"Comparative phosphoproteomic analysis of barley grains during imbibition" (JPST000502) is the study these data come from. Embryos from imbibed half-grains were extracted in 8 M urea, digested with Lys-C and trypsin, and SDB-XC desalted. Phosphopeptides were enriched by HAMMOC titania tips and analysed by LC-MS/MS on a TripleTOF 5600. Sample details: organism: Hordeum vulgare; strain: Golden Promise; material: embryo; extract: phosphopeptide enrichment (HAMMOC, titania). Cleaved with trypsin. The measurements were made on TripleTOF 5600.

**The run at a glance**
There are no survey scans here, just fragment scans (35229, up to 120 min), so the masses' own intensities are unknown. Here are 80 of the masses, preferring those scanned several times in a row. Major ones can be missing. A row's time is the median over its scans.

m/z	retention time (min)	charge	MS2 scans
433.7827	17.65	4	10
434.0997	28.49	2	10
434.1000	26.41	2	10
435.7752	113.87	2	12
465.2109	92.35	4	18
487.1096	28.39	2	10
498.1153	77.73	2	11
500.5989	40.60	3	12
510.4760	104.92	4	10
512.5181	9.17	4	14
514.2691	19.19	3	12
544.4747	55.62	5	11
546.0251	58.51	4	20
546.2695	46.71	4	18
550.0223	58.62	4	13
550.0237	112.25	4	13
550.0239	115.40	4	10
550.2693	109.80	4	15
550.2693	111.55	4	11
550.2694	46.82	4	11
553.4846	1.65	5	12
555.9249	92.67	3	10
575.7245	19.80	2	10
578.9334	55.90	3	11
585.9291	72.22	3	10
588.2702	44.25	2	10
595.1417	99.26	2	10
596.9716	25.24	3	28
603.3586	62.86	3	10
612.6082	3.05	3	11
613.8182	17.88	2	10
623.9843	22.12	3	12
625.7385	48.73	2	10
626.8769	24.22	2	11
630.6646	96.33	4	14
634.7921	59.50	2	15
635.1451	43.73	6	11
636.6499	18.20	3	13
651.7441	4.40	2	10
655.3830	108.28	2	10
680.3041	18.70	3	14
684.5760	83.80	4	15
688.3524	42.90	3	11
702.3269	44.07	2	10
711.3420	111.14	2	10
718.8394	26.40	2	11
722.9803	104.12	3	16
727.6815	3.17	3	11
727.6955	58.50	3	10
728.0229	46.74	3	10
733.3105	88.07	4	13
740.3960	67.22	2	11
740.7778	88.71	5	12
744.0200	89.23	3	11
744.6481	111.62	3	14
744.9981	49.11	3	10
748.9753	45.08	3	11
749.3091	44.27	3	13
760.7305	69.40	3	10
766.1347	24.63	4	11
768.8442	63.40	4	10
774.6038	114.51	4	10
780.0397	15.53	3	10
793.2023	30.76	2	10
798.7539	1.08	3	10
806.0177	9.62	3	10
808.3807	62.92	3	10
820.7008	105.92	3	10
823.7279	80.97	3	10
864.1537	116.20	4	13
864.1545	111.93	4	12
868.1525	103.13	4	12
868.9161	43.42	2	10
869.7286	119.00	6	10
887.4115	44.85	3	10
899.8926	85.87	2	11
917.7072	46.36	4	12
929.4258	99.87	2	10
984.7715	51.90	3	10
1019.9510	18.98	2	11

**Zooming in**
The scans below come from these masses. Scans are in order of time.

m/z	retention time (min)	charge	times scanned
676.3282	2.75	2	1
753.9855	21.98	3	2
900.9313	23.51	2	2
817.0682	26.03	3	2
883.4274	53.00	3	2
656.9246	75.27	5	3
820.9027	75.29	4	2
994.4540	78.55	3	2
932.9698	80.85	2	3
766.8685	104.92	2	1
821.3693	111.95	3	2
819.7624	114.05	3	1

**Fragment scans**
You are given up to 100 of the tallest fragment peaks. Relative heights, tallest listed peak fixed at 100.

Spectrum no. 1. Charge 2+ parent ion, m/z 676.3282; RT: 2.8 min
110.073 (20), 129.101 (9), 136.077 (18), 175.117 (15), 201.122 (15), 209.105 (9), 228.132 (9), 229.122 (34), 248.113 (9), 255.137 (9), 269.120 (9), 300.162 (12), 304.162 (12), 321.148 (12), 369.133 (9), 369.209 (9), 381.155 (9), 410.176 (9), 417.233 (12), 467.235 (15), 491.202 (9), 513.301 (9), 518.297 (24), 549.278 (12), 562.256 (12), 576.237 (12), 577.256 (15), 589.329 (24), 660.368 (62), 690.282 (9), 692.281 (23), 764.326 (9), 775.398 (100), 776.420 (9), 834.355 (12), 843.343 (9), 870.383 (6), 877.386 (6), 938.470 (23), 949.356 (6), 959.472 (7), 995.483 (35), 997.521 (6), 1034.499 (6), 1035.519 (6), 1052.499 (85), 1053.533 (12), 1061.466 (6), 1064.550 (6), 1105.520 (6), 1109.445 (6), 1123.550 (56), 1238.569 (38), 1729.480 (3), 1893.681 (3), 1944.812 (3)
Possible peptides:
1. LDAGGYDAATIER: 0.99
Matched peaks:
136.077: imm. Y
175.117: y1
201.122: a2
229.122: b2
304.162: y2
518.297: y4
577.256: b6
589.329: y5
660.368: y6
692.281: b7
775.398: y7
834.355: b9
938.470: y8
995.483: y9
1034.499: y10-H2O
1052.499: y10
1105.520: y11-H2O
1123.550: y11
1238.569: y12

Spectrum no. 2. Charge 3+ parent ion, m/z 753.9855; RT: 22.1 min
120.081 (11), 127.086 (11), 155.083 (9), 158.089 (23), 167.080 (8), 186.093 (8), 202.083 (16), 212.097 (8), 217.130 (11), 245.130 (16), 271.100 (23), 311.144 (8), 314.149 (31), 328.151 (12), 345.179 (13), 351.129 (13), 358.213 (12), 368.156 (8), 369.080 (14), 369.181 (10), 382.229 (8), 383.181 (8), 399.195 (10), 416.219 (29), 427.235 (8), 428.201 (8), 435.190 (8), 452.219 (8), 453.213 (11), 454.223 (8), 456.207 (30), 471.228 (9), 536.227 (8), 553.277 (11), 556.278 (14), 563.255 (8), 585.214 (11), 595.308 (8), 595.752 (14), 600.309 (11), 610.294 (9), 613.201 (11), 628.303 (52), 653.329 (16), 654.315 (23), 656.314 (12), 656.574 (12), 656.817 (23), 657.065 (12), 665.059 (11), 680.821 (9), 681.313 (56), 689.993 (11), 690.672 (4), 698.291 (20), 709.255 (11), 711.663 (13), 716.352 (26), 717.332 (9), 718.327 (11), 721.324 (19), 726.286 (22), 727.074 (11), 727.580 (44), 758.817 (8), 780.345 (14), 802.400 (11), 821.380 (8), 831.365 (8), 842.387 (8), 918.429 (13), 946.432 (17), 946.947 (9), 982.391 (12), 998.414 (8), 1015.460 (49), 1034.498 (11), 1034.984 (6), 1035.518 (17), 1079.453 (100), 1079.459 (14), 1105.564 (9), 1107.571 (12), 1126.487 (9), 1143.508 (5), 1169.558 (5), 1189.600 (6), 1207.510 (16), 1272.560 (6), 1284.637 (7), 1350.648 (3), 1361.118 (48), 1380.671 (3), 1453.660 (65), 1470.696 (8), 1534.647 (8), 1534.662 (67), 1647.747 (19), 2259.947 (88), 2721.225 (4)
Possible peptides:
1. SNS[+79.9663]PFIPTEQPSDYM[+15.9949]TGHR: 0.90
2. S[+79.9663]NSPFIPTEQPSDYM[+15.9949]TGHR: 0.05
The site of the modification is ambiguous.
Matched peaks (top candidate):
120.081: imm. F
202.083: b2
271.100: b3-H3PO4
328.151: internal PTE
358.213: internal PFI
368.156: b4-H3PO4
369.080: b3
453.213: y4-NH3
456.207: internal PTEQ
595.752: y10-NH3²⁺
613.201: b5
628.303: b6-H3PO4
698.291: a6
709.255: b6-NH3
721.324: p-H3PO4³⁺
726.286: b6
758.817: y13-H2O²⁺
780.345: y6
946.432: y16²⁺
982.391: y8
1015.460: y9-CH4SO
1079.459: y9
1207.510: y10
1272.560: y11-CH4SO
1534.662: y13
1647.747: y14
2259.947: p

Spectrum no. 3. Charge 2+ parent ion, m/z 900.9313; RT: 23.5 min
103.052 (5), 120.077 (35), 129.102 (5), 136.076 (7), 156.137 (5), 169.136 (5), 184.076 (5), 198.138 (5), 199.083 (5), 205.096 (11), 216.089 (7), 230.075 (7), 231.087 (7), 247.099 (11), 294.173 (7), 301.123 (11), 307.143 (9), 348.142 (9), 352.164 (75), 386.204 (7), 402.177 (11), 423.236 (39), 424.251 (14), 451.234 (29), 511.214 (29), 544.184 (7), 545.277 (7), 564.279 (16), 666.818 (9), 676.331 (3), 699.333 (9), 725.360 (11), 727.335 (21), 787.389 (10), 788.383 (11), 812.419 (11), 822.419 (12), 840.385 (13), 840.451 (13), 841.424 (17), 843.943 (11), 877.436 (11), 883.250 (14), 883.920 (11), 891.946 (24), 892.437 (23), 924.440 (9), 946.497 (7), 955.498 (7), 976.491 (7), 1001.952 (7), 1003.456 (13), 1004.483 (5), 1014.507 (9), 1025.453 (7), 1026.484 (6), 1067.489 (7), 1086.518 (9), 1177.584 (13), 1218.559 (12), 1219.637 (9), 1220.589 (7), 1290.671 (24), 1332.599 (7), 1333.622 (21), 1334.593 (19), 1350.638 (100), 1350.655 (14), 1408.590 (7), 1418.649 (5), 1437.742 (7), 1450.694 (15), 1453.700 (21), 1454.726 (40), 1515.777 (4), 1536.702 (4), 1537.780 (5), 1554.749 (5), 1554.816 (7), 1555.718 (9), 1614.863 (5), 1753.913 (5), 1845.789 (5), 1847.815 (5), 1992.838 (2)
Possible peptides:
1. FGFVPDLTHYLYTNN: 0.99
Matched peaks:
136.076: imm. Y
205.096: b2
230.075: y2-NH3
247.099: y2
352.164: b3
402.177: internal THY
423.236: a4
451.234: b4
511.214: y4
564.279: internal PDLTH
666.818: y11-H2O²⁺
725.360: y12²⁺
727.335: internal PDLTHY
877.436: b8
892.437: p-NH3²⁺
1014.507: b9
1025.453: y8
1177.584: b10
1290.671: b11
1332.599: y11-H2O
1333.622: y11-NH3
1350.638: y11
1453.700: b12
1554.749: b13

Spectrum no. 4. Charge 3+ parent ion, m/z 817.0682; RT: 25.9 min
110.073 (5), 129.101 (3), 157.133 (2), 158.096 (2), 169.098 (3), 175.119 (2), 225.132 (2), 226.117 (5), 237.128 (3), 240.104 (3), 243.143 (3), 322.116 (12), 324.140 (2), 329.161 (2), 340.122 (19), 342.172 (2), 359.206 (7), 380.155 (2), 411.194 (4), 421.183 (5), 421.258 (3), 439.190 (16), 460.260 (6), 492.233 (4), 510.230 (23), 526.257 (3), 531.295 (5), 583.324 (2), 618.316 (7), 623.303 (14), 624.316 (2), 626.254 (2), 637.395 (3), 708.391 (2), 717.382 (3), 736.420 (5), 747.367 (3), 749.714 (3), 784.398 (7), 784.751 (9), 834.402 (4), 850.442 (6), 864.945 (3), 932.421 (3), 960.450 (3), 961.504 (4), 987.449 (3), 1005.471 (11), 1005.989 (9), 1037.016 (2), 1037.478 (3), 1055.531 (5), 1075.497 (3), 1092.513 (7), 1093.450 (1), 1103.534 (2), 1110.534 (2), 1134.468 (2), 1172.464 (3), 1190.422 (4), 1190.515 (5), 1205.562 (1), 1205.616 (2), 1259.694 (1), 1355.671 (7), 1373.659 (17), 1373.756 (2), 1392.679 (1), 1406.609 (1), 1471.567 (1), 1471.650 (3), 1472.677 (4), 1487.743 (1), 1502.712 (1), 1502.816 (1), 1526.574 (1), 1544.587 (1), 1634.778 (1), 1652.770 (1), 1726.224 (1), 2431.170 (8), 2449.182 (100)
Possible peptides:
1. SDHVAILNKPAISGNS[+79.9663]FSATPSR: 0.90
2. SDHVAILNKPAISGNSFS[+79.9663]ATPSR: 0.05
The site of the modification is ambiguous.
Matched peaks (top candidate):
110.073: imm. H
169.098: internal PA
175.119: y1
243.143: internal NK
322.116: b3-H2O
340.122: b3
342.172: y3-NH3
359.206: y3
411.194: a4
421.183: b4-H2O
439.190: b4
460.260: y4
510.230: b5
531.295: y5
618.316: y6
623.303: b6
747.367: y7-H2O
749.714: y21³⁺
784.398: p-H3PO4³⁺
834.402: y8-H3PO4
850.442: b8
864.945: y17-H3PO4²⁺
961.504: b9-NH3
1005.471: y10-H3PO4
1005.989: y19²⁺
1037.478: b20-NH3²⁺
1055.531: y20²⁺
1092.513: y11-H3PO4
1172.464: y11-H2O
1205.562: y12-H3PO4
1259.694: b12
1373.659: y14-H3PO4
1471.650: y14
2449.182: p

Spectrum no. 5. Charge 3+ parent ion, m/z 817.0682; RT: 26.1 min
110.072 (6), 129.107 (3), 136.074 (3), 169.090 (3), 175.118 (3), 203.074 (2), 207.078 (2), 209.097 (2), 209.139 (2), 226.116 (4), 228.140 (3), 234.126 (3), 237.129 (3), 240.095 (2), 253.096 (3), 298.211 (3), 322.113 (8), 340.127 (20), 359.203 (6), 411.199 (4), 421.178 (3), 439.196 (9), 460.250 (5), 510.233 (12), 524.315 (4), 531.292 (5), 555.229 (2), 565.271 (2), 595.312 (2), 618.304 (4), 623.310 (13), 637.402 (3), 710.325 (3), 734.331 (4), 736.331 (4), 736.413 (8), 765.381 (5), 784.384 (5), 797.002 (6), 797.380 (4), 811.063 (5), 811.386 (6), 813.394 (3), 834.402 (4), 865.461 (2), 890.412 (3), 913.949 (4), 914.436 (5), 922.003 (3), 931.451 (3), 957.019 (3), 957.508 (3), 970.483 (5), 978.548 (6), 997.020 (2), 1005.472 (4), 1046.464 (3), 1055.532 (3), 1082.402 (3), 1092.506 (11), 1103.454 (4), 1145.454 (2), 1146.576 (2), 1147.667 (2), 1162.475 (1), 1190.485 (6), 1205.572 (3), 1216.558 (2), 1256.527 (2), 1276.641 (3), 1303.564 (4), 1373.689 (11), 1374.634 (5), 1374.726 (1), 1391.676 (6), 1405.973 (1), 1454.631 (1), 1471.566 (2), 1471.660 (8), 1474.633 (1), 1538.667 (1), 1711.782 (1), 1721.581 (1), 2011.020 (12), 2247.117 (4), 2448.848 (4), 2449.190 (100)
The same precursor as scan 4 and at about the same time. Shared peaks include that scan's b5, b6, y1, y3, y4, y5, y14 and y20²⁺.
Possible peptides:
1. SDHVAILNKPAISGNS[+79.9663]FSATPSR: 0.90
2. SDHVAILNKPAISGNSFS[+79.9663]ATPSR: 0.05
The site of the modification is ambiguous.
Matched peaks (top candidate):
110.072: imm. H
175.118: y1
298.211: internal AIL
322.113: b3-H2O
340.127: b3
359.203: y3
411.199: a4
421.178: b4-H2O
439.196: b4
460.250: y4
510.233: b5
531.292: y5
623.310: b6
736.331: y14²⁺
736.413: b7
765.381: y7
811.063: p-H2O³⁺
811.386: p-NH3³⁺
834.402: y8-H3PO4
913.949: y17²⁺
957.019: y19-H3PO4²⁺
970.483: y18²⁺
978.548: b9
997.020: b20-H3PO4²⁺
1005.472: y10-H3PO4
1055.532: y20²⁺
1092.506: y11-H3PO4
1103.454: y10
1190.485: y11
1205.572: y12-H3PO4
1276.641: y13-H3PO4
1303.564: y12
1373.689: y14-H3PO4
1454.631: y14-NH3
1471.660: y14
2011.020: y19
2247.117: y21
2449.190: p

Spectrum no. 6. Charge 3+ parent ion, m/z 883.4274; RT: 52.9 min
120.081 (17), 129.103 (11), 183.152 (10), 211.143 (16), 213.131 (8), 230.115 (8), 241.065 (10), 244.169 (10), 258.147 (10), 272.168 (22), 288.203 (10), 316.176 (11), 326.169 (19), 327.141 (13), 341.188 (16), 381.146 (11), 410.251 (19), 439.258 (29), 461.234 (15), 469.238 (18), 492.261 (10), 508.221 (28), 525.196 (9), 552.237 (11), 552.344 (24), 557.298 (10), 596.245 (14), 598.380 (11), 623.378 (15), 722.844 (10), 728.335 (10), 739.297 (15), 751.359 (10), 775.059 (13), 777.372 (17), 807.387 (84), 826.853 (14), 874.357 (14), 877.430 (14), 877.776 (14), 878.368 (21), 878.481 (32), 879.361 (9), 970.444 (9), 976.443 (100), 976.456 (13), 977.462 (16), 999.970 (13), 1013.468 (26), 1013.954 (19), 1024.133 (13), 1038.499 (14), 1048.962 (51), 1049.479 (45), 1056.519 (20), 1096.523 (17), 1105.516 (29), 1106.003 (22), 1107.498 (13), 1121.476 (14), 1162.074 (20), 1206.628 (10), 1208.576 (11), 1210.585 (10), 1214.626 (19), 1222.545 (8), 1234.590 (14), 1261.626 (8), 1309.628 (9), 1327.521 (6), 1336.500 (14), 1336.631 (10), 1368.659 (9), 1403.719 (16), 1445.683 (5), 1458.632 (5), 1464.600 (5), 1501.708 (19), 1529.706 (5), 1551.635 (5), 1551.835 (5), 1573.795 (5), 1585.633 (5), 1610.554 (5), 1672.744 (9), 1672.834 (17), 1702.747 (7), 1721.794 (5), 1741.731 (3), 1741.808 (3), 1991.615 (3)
Possible peptides:
1. IDPLLASGNEHPAEEVPSGINPS[+79.9663]PK: 0.90
Matched peaks:
129.103: y1-H2O
244.169: y2
258.147: internal SGI
326.169: b3
439.258: b4
508.221: y4
552.344: b5
623.378: b6
751.359: y14²⁺
877.430: p-H2O³⁺
878.481: y9-H3PO4
976.456: y9
977.462: y9+i
999.970: y20-H3PO4²⁺
1013.468: y19²⁺
1048.962: y20²⁺
1056.519: y21-H3PO4²⁺
1096.523: y21-H2O²⁺
1105.516: y21²⁺
1162.074: y22²⁺
1210.585: y23²⁺
1403.719: y14-H3PO4
1501.708: y14
1672.834: b16

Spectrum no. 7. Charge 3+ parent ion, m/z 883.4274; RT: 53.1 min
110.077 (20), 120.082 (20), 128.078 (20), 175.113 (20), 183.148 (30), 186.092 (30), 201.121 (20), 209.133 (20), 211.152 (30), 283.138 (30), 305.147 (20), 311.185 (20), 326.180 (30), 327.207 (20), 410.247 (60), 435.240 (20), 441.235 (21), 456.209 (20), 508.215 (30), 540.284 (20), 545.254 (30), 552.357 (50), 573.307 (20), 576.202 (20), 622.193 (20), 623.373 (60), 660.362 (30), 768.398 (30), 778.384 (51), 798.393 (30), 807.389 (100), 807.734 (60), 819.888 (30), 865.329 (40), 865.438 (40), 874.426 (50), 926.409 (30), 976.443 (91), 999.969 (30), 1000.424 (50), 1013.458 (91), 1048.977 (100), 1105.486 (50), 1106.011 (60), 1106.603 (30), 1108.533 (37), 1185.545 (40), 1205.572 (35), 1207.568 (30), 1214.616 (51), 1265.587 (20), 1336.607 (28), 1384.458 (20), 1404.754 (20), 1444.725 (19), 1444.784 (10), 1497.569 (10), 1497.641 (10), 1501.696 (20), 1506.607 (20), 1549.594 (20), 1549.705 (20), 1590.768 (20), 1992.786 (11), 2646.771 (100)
Same precursor as scan 6 and at about the same time. Recurring here: scan 6's b6, y4, y9, y14, y19²⁺ and y20²⁺.
Possible peptides:
1. IDPLLASGNEHPAEEVPSGINPS[+79.9663]PK: 0.90
Matched peaks:
201.121: a2
410.247: y4-H3PO4
508.215: y4
623.373: b6
778.384: b15-H2O²⁺
807.389: y23³⁺
819.888: y15²⁺
976.443: y9
999.969: y20-H3PO4²⁺
1013.458: y19²⁺
1048.977: y20²⁺
1106.603: y11-H3PO4
1444.725: b14
1501.696: y14

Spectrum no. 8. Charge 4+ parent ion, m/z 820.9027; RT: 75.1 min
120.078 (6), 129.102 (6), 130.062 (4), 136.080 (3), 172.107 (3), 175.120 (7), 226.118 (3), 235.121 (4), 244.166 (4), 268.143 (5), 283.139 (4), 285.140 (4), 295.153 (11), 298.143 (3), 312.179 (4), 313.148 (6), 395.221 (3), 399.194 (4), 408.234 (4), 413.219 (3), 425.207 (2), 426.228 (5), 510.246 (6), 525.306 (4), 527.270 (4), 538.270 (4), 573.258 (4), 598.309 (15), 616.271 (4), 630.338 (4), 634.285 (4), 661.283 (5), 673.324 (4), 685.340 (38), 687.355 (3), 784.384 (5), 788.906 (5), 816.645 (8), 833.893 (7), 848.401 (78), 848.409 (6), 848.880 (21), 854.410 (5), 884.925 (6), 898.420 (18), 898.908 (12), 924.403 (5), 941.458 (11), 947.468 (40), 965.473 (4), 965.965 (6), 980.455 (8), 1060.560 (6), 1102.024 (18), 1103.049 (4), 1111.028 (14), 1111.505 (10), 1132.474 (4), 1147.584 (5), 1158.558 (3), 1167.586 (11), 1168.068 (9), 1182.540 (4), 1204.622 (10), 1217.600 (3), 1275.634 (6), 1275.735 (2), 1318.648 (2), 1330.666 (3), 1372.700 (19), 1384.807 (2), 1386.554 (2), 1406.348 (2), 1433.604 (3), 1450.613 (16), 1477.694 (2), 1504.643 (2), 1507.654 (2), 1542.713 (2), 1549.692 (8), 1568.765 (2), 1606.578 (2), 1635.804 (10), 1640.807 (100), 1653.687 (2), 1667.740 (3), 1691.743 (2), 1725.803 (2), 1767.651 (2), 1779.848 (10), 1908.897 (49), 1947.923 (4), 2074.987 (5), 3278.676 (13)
Possible peptides:
1. RESLC[+305.0682]VREGDVFVIPAGSIVYSANTHR: 0.75
Matched peaks:
120.078: imm. F
175.120: y1
226.118: internal PAG
235.121: b4-NH3²⁺
268.143: b2-H2O
295.153: y2-NH3
312.179: y2
395.221: y3-H2O
413.219: y3
510.246: y4-NH3
525.306: internal PAGSIV
527.270: y4
598.309: y5
685.340: y6
816.645: p-NH3⁴⁺
848.401: y7
848.880: b12²⁺
898.420: b13²⁺
947.468: y8
1060.560: y9
1102.024: b18-H2O²⁺
1111.028: b18²⁺
1132.474: b7-NH3
1147.584: y10
1158.558: b19-H2O²⁺
1167.586: b19²⁺
1204.622: y11
1275.634: y12
1372.700: y13
1433.604: b10-NH3
1450.613: b10
1549.692: b11
1640.807: p²⁺
1908.897: b14

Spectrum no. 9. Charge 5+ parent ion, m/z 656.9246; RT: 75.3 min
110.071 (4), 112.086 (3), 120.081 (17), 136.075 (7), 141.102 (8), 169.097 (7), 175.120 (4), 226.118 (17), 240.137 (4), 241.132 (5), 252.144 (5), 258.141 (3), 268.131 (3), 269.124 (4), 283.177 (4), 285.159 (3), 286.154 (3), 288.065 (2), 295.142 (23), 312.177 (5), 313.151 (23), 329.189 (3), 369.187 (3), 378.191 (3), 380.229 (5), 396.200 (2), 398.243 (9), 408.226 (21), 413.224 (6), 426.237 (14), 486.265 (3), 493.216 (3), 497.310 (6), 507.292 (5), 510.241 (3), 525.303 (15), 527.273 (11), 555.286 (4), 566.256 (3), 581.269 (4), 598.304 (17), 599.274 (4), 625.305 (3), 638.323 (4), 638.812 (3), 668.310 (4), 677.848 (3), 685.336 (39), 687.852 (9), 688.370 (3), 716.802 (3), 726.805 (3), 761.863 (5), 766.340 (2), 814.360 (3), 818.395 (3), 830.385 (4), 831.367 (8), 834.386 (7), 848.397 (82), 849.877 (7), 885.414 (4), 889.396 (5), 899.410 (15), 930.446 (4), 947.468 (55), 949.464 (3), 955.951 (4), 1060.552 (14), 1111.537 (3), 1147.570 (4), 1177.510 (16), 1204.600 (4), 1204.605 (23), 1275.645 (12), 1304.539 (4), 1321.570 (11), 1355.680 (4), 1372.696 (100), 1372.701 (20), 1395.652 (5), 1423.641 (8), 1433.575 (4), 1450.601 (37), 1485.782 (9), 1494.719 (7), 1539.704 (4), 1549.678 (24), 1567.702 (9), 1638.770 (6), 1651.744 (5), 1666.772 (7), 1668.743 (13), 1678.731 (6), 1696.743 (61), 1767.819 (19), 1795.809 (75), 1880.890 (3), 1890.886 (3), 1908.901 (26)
Possible peptides:
1. RESLC[+305.0682]VREGDVFVIPAGSIVYSANTHR: 0.70
Matched peaks:
110.071: imm. H
112.086: imm. R-NH3
120.081: imm. F
136.075: imm. Y
141.102: internal PA-CO
169.097: internal PA
175.120: y1
226.118: internal PAG
269.124: b2-NH3
286.154: b2
312.177: y2
313.151: internal PAGS
396.200: y3-NH3
413.224: y3
426.237: internal PAGSI
486.265: b4
510.241: y4-NH3
525.303: internal PAGSIV
527.273: y4
566.256: b12³⁺
598.304: y5
599.274: b13³⁺
638.323: y12²⁺
668.310: y6-NH3
677.848: y13-H2O²⁺
685.336: y6
716.802: b10-H2O²⁺
766.340: b11-H2O²⁺
830.385: y7-H2O
831.367: y7-NH3
848.397: y7
889.396: b13-H2O²⁺
930.446: y8-NH3
947.468: y8
1060.552: y9
1147.570: y10
1204.605: y11
1275.645: y12
1355.680: y13-NH3
1372.696: y13
1433.575: b10-NH3
1450.601: b10
1485.782: y14
1549.678: b11
1668.743: a12
1678.731: b12-H2O
1696.743: b12
1767.819: a13
1795.809: b13
1880.890: a14
1890.886: b14-H2O
1908.901: b14

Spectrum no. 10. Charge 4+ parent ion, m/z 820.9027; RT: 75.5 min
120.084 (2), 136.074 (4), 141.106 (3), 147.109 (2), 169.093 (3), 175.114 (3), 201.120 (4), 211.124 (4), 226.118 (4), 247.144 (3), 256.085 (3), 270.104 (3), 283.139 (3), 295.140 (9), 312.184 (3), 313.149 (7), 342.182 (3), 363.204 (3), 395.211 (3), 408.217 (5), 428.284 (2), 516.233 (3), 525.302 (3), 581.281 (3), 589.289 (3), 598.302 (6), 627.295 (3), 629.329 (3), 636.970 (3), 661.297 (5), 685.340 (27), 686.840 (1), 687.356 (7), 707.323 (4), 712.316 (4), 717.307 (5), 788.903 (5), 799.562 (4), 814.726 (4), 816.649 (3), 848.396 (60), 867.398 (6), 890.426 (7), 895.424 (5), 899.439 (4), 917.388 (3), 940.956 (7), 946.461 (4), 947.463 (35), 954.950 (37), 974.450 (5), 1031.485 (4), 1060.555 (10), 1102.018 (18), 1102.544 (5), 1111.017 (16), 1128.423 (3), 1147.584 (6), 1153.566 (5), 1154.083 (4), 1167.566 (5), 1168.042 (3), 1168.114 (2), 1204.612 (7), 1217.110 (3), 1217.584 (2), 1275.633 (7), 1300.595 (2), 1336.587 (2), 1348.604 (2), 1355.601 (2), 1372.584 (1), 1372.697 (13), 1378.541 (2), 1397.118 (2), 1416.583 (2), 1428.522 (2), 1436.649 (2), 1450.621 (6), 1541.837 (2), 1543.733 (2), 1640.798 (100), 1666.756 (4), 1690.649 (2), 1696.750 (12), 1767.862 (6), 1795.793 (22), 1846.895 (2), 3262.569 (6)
Possible peptides:
1. RESLC[+305.0682]VREGDVFVIPAGSIVYSANTHR: 0.70
Matched peaks:
136.074: imm. Y
226.118: internal PAG
247.144: internal VF
312.184: y2
313.149: internal PAGS
395.211: y3-H2O
525.302: internal PAGSIV
581.281: y5-NH3
598.302: y5
629.329: y12-H2O²⁺
636.970: b14³⁺
685.340: y6
686.840: y13²⁺
717.307: b10-NH3²⁺
816.649: p-NH3⁴⁺
848.396: y7
947.463: y8
954.950: b14²⁺
1060.555: y9
1102.018: b18-H2O²⁺
1111.017: b18²⁺
1147.584: y10
1167.566: b19²⁺
1204.612: y11
1217.110: b20²⁺
1275.633: y12
1372.697: y13
1450.621: b10
1640.798: p²⁺
1696.750: b12
1795.793: b13

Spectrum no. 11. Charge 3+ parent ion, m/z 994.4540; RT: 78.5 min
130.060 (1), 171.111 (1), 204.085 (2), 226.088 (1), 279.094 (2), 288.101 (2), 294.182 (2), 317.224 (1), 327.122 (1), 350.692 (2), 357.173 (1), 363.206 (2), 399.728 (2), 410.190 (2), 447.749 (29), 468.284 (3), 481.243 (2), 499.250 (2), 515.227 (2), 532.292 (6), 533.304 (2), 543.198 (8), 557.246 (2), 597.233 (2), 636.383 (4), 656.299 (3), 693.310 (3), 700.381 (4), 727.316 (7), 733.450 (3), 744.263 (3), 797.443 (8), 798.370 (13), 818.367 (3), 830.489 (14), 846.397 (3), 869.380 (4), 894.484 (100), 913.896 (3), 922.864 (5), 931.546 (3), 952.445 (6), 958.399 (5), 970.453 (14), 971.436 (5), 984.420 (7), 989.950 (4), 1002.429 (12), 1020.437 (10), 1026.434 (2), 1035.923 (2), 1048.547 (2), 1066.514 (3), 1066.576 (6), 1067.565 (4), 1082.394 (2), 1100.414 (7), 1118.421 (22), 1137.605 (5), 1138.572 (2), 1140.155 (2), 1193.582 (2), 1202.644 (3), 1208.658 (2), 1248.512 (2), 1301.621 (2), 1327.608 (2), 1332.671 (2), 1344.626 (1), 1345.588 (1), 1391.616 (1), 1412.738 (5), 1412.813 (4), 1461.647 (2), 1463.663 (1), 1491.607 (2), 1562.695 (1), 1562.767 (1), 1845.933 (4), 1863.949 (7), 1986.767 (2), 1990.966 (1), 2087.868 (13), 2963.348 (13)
Possible peptides:
1. S[+79.9663]SSLAAM[+15.9949]C[+57.0215]TLPGASDDLAAATPPPAPLM[+15.9949]R: 0.50
2. SSS[+79.9663]LAAM[+15.9949]C[+57.0215]TLPGASDDLAAATPPPAPLM[+15.9949]R: 0.20
3. SS[+79.9663]SLAAM[+15.9949]C[+57.0215]TLPGASDDLAAATPPPAPLM[+15.9949]R: 0.15
The site of the modification is ambiguous.
Matched peaks (top candidate):
350.692: y6²⁺
357.173: b4-H3PO4
363.206: internal PPPA
447.749: y8²⁺
499.250: b6-H3PO4
532.292: y4
597.233: b6
636.383: y6-CH4SO
700.381: y6
744.263: b7
797.443: y7
830.489: y8-CH4SO
894.484: y8
1020.437: b10-H3PO4
1048.547: y10-H2O
1066.576: y10
1100.414: b10-H2O
1118.421: b10
1137.605: y11
1208.658: y12
1845.933: y19-H2O
1863.949: y19
2087.868: b21

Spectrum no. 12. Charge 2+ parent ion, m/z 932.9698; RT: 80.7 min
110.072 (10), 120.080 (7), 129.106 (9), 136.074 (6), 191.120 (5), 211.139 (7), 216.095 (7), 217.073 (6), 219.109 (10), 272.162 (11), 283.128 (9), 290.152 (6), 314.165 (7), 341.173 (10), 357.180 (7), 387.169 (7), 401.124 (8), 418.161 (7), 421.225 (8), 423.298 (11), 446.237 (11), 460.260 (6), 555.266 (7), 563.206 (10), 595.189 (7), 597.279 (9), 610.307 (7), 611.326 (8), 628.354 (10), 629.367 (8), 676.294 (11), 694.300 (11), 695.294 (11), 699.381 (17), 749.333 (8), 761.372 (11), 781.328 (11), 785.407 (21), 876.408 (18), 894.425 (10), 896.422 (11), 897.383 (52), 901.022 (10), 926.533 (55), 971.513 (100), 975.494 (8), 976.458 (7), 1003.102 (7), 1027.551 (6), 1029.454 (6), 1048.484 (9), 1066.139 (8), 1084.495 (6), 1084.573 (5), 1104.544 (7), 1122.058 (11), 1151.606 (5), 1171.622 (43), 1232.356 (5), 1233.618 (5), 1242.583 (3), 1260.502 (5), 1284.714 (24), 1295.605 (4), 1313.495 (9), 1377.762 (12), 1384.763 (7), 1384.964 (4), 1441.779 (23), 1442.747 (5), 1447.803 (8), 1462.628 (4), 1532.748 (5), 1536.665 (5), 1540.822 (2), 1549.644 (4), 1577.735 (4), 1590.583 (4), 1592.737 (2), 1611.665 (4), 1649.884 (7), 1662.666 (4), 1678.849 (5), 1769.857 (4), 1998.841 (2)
Possible peptides:
1. SQSDYISIPIEGPYKPA: 0.99
Matched peaks:
136.074: imm. Y
216.095: b2
401.124: b4-NH3
418.161: b4
446.237: internal GPYK
563.206: b5-H2O
676.294: b6-H2O
694.300: b6
761.372: y7
781.328: b7
876.408: b8-H2O
894.425: b8
971.513: y9
1104.544: b10
1171.622: y11
1233.618: b11
1284.714: y12
1447.803: y13
1532.748: b14-H2O
1678.849: b15

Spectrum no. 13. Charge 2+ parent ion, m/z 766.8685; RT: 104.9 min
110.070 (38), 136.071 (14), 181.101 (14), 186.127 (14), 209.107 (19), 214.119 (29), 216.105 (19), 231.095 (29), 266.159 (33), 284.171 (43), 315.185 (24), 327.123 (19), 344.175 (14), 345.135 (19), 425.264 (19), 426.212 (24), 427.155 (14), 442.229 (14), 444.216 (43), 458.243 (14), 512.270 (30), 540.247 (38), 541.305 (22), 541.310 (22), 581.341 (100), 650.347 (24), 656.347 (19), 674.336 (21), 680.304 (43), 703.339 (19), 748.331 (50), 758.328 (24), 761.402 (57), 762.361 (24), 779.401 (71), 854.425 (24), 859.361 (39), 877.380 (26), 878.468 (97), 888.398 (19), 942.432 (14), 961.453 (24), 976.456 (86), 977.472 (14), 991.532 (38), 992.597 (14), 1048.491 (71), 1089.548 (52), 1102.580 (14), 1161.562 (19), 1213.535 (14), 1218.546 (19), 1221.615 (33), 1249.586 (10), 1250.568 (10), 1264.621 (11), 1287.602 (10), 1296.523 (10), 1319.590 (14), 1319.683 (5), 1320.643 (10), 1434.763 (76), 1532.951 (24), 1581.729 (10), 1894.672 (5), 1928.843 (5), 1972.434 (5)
Possible peptides:
1. VNTEIVES[+79.9663]PSIHK: 0.98
Matched peaks:
110.070: imm. H
186.127: a2
214.119: b2
284.171: y2
444.216: b4
581.341: y5
748.331: y6
779.401: y7-H3PO4
854.425: b8-H3PO4
859.361: y7-H2O
877.380: y7
878.468: y8-H3PO4
976.456: y8
1089.548: y9
1249.586: b11

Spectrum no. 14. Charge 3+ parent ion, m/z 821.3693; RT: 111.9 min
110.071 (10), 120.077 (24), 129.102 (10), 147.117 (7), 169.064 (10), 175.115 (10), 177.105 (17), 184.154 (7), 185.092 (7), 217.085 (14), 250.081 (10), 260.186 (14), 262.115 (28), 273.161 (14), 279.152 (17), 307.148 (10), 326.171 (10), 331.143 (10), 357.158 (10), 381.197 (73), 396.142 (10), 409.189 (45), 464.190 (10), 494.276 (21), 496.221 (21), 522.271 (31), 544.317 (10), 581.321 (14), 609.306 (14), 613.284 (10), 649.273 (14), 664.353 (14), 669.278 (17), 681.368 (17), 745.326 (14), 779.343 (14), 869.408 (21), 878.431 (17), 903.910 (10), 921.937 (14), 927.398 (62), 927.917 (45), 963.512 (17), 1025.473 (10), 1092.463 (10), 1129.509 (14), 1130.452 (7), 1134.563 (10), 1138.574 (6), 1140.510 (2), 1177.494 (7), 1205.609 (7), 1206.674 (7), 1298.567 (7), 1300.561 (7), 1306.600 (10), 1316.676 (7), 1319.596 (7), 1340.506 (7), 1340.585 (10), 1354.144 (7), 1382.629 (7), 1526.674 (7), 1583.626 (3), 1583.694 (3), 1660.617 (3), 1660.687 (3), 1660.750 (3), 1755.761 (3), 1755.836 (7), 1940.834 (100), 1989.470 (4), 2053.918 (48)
Possible peptides:
1. GFGFISPDDGSEDLFVHQS[+79.9663]SIK: 0.55
2. GFGFISPDDGSEDLFVHQSS[+79.9663]IK: 0.40
The site of the modification is ambiguous.
Matched peaks (top candidate):
110.071: imm. H
129.102: y1-H2O
177.105: a2
185.092: internal SP
262.115: b3
409.189: b4
494.276: a5
496.221: y4-H2O
522.271: b5
544.317: y5-H3PO4
609.306: b6
681.368: y6-H3PO4
779.343: y6
878.431: y7
921.937: y17-H3PO4²⁺
927.398: y16²⁺
1025.473: y8
1092.463: y19-NH3²⁺
1129.509: y20²⁺
1138.574: y9
1382.629: y11
1526.674: y13
1755.836: y16-H3PO4
1940.834: y17
2053.918: y18

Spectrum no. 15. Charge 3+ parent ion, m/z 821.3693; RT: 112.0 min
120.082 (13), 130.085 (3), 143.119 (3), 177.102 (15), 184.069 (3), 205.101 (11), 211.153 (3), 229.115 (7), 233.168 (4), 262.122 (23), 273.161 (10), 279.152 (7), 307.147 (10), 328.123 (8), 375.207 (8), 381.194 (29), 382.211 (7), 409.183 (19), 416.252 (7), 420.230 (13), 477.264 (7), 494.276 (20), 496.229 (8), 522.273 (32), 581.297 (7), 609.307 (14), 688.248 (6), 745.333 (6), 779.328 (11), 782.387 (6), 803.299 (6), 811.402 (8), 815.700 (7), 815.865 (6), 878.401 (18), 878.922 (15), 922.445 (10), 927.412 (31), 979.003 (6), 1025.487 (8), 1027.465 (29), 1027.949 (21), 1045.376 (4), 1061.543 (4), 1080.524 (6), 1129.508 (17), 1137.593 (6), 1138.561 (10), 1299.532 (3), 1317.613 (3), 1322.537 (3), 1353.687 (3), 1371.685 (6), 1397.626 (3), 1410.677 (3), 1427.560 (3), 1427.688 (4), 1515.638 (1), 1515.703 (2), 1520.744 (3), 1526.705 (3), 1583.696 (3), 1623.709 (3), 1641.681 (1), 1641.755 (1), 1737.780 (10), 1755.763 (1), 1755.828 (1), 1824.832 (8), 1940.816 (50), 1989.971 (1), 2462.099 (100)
Possible peptides:
1. GFGFISPDDGSEDLFVHQS[+79.9663]SIK: 0.60
2. GFGFISPDDGSEDLFVHQSS[+79.9663]IK: 0.40
The site of the modification is ambiguous.
Matched peaks (top candidate):
120.082: imm. F
130.085: y1-NH3
177.102: a2
205.101: b2
262.122: b3
381.194: a4
409.183: b4
416.252: y4-H3PO4
494.276: a5
522.273: b5
609.307: b6
815.700: p-NH3³⁺
878.401: y7
927.412: y16²⁺
1025.487: y8
1027.465: y18²⁺
1080.524: y20-H3PO4²⁺
1129.508: y20²⁺
1138.561: y9
1371.685: y12-H3PO4
1526.705: y13
1623.709: y14-H2O
1755.828: y16-H3PO4
1940.816: y17
2462.099: p

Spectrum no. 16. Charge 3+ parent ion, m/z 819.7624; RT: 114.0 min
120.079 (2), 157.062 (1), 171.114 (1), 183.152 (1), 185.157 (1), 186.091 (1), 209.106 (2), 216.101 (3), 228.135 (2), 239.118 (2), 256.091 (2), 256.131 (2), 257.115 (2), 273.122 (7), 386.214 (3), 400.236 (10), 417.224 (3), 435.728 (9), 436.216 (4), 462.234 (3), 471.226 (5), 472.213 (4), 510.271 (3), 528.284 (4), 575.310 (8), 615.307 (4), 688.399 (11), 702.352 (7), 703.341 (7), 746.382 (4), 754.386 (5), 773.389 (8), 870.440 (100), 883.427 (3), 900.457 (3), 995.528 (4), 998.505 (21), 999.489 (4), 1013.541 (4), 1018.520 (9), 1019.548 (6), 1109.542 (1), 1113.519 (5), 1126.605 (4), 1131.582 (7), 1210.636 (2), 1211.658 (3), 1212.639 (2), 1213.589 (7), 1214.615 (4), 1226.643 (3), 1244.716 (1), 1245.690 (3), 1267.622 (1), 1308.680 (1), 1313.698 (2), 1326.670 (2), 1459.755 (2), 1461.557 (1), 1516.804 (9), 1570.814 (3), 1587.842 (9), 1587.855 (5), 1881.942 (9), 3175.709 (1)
Possible peptides:
1. FLNSLLTNDLLSQGAPASSQPQR: 0.99
Matched peaks:
120.079: imm. F
228.135: internal LN
256.131: y4-NH3²⁺
400.236: y3
435.728: y8²⁺
462.234: b4
528.284: y4
575.310: b5
688.399: b6
702.352: y6
773.389: y7
870.440: y8
998.505: y10
1018.520: b9
1109.542: y11-NH3
1131.582: b10
1213.589: y12
1308.680: y13-H2O
1313.698: b12-H2O
1326.670: y13
1459.755: b13
1516.804: b14
1570.814: b15-NH3
1587.842: b15

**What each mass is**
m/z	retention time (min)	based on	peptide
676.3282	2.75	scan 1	LDAGGYDAATIER
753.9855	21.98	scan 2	SNS[+79.9663]PFIPTEQPSDYM[+15.9949]TGHR (site uncertain)
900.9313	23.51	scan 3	FGFVPDLTHYLYTNN
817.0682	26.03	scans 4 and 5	SDHVAILNKPAISGNS[+79.9663]FSATPSR (site uncertain)
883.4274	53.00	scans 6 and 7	IDPLLASGNEHPAEEVPSGINPS[+79.9663]PK
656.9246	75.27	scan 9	RESLC[+305.0682]VREGDVFVIPAGSIVYSANTHR (uncertain)
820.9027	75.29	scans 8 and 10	RESLC[+305.0682]VREGDVFVIPAGSIVYSANTHR (uncertain)
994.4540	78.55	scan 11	S[+79.9663]SSLAAM[+15.9949]C[+57.0215]TLPGASDDLAAATPPPAPLM[+15.9949]R (site uncertain)
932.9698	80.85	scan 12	SQSDYISIPIEGPYKPA
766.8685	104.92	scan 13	VNTEIVES[+79.9663]PSIHK
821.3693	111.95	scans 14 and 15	GFGFISPDDGSEDLFVHQS[+79.9663]SIK (site uncertain)
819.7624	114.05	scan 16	FLNSLLTNDLLSQGAPASSQPQR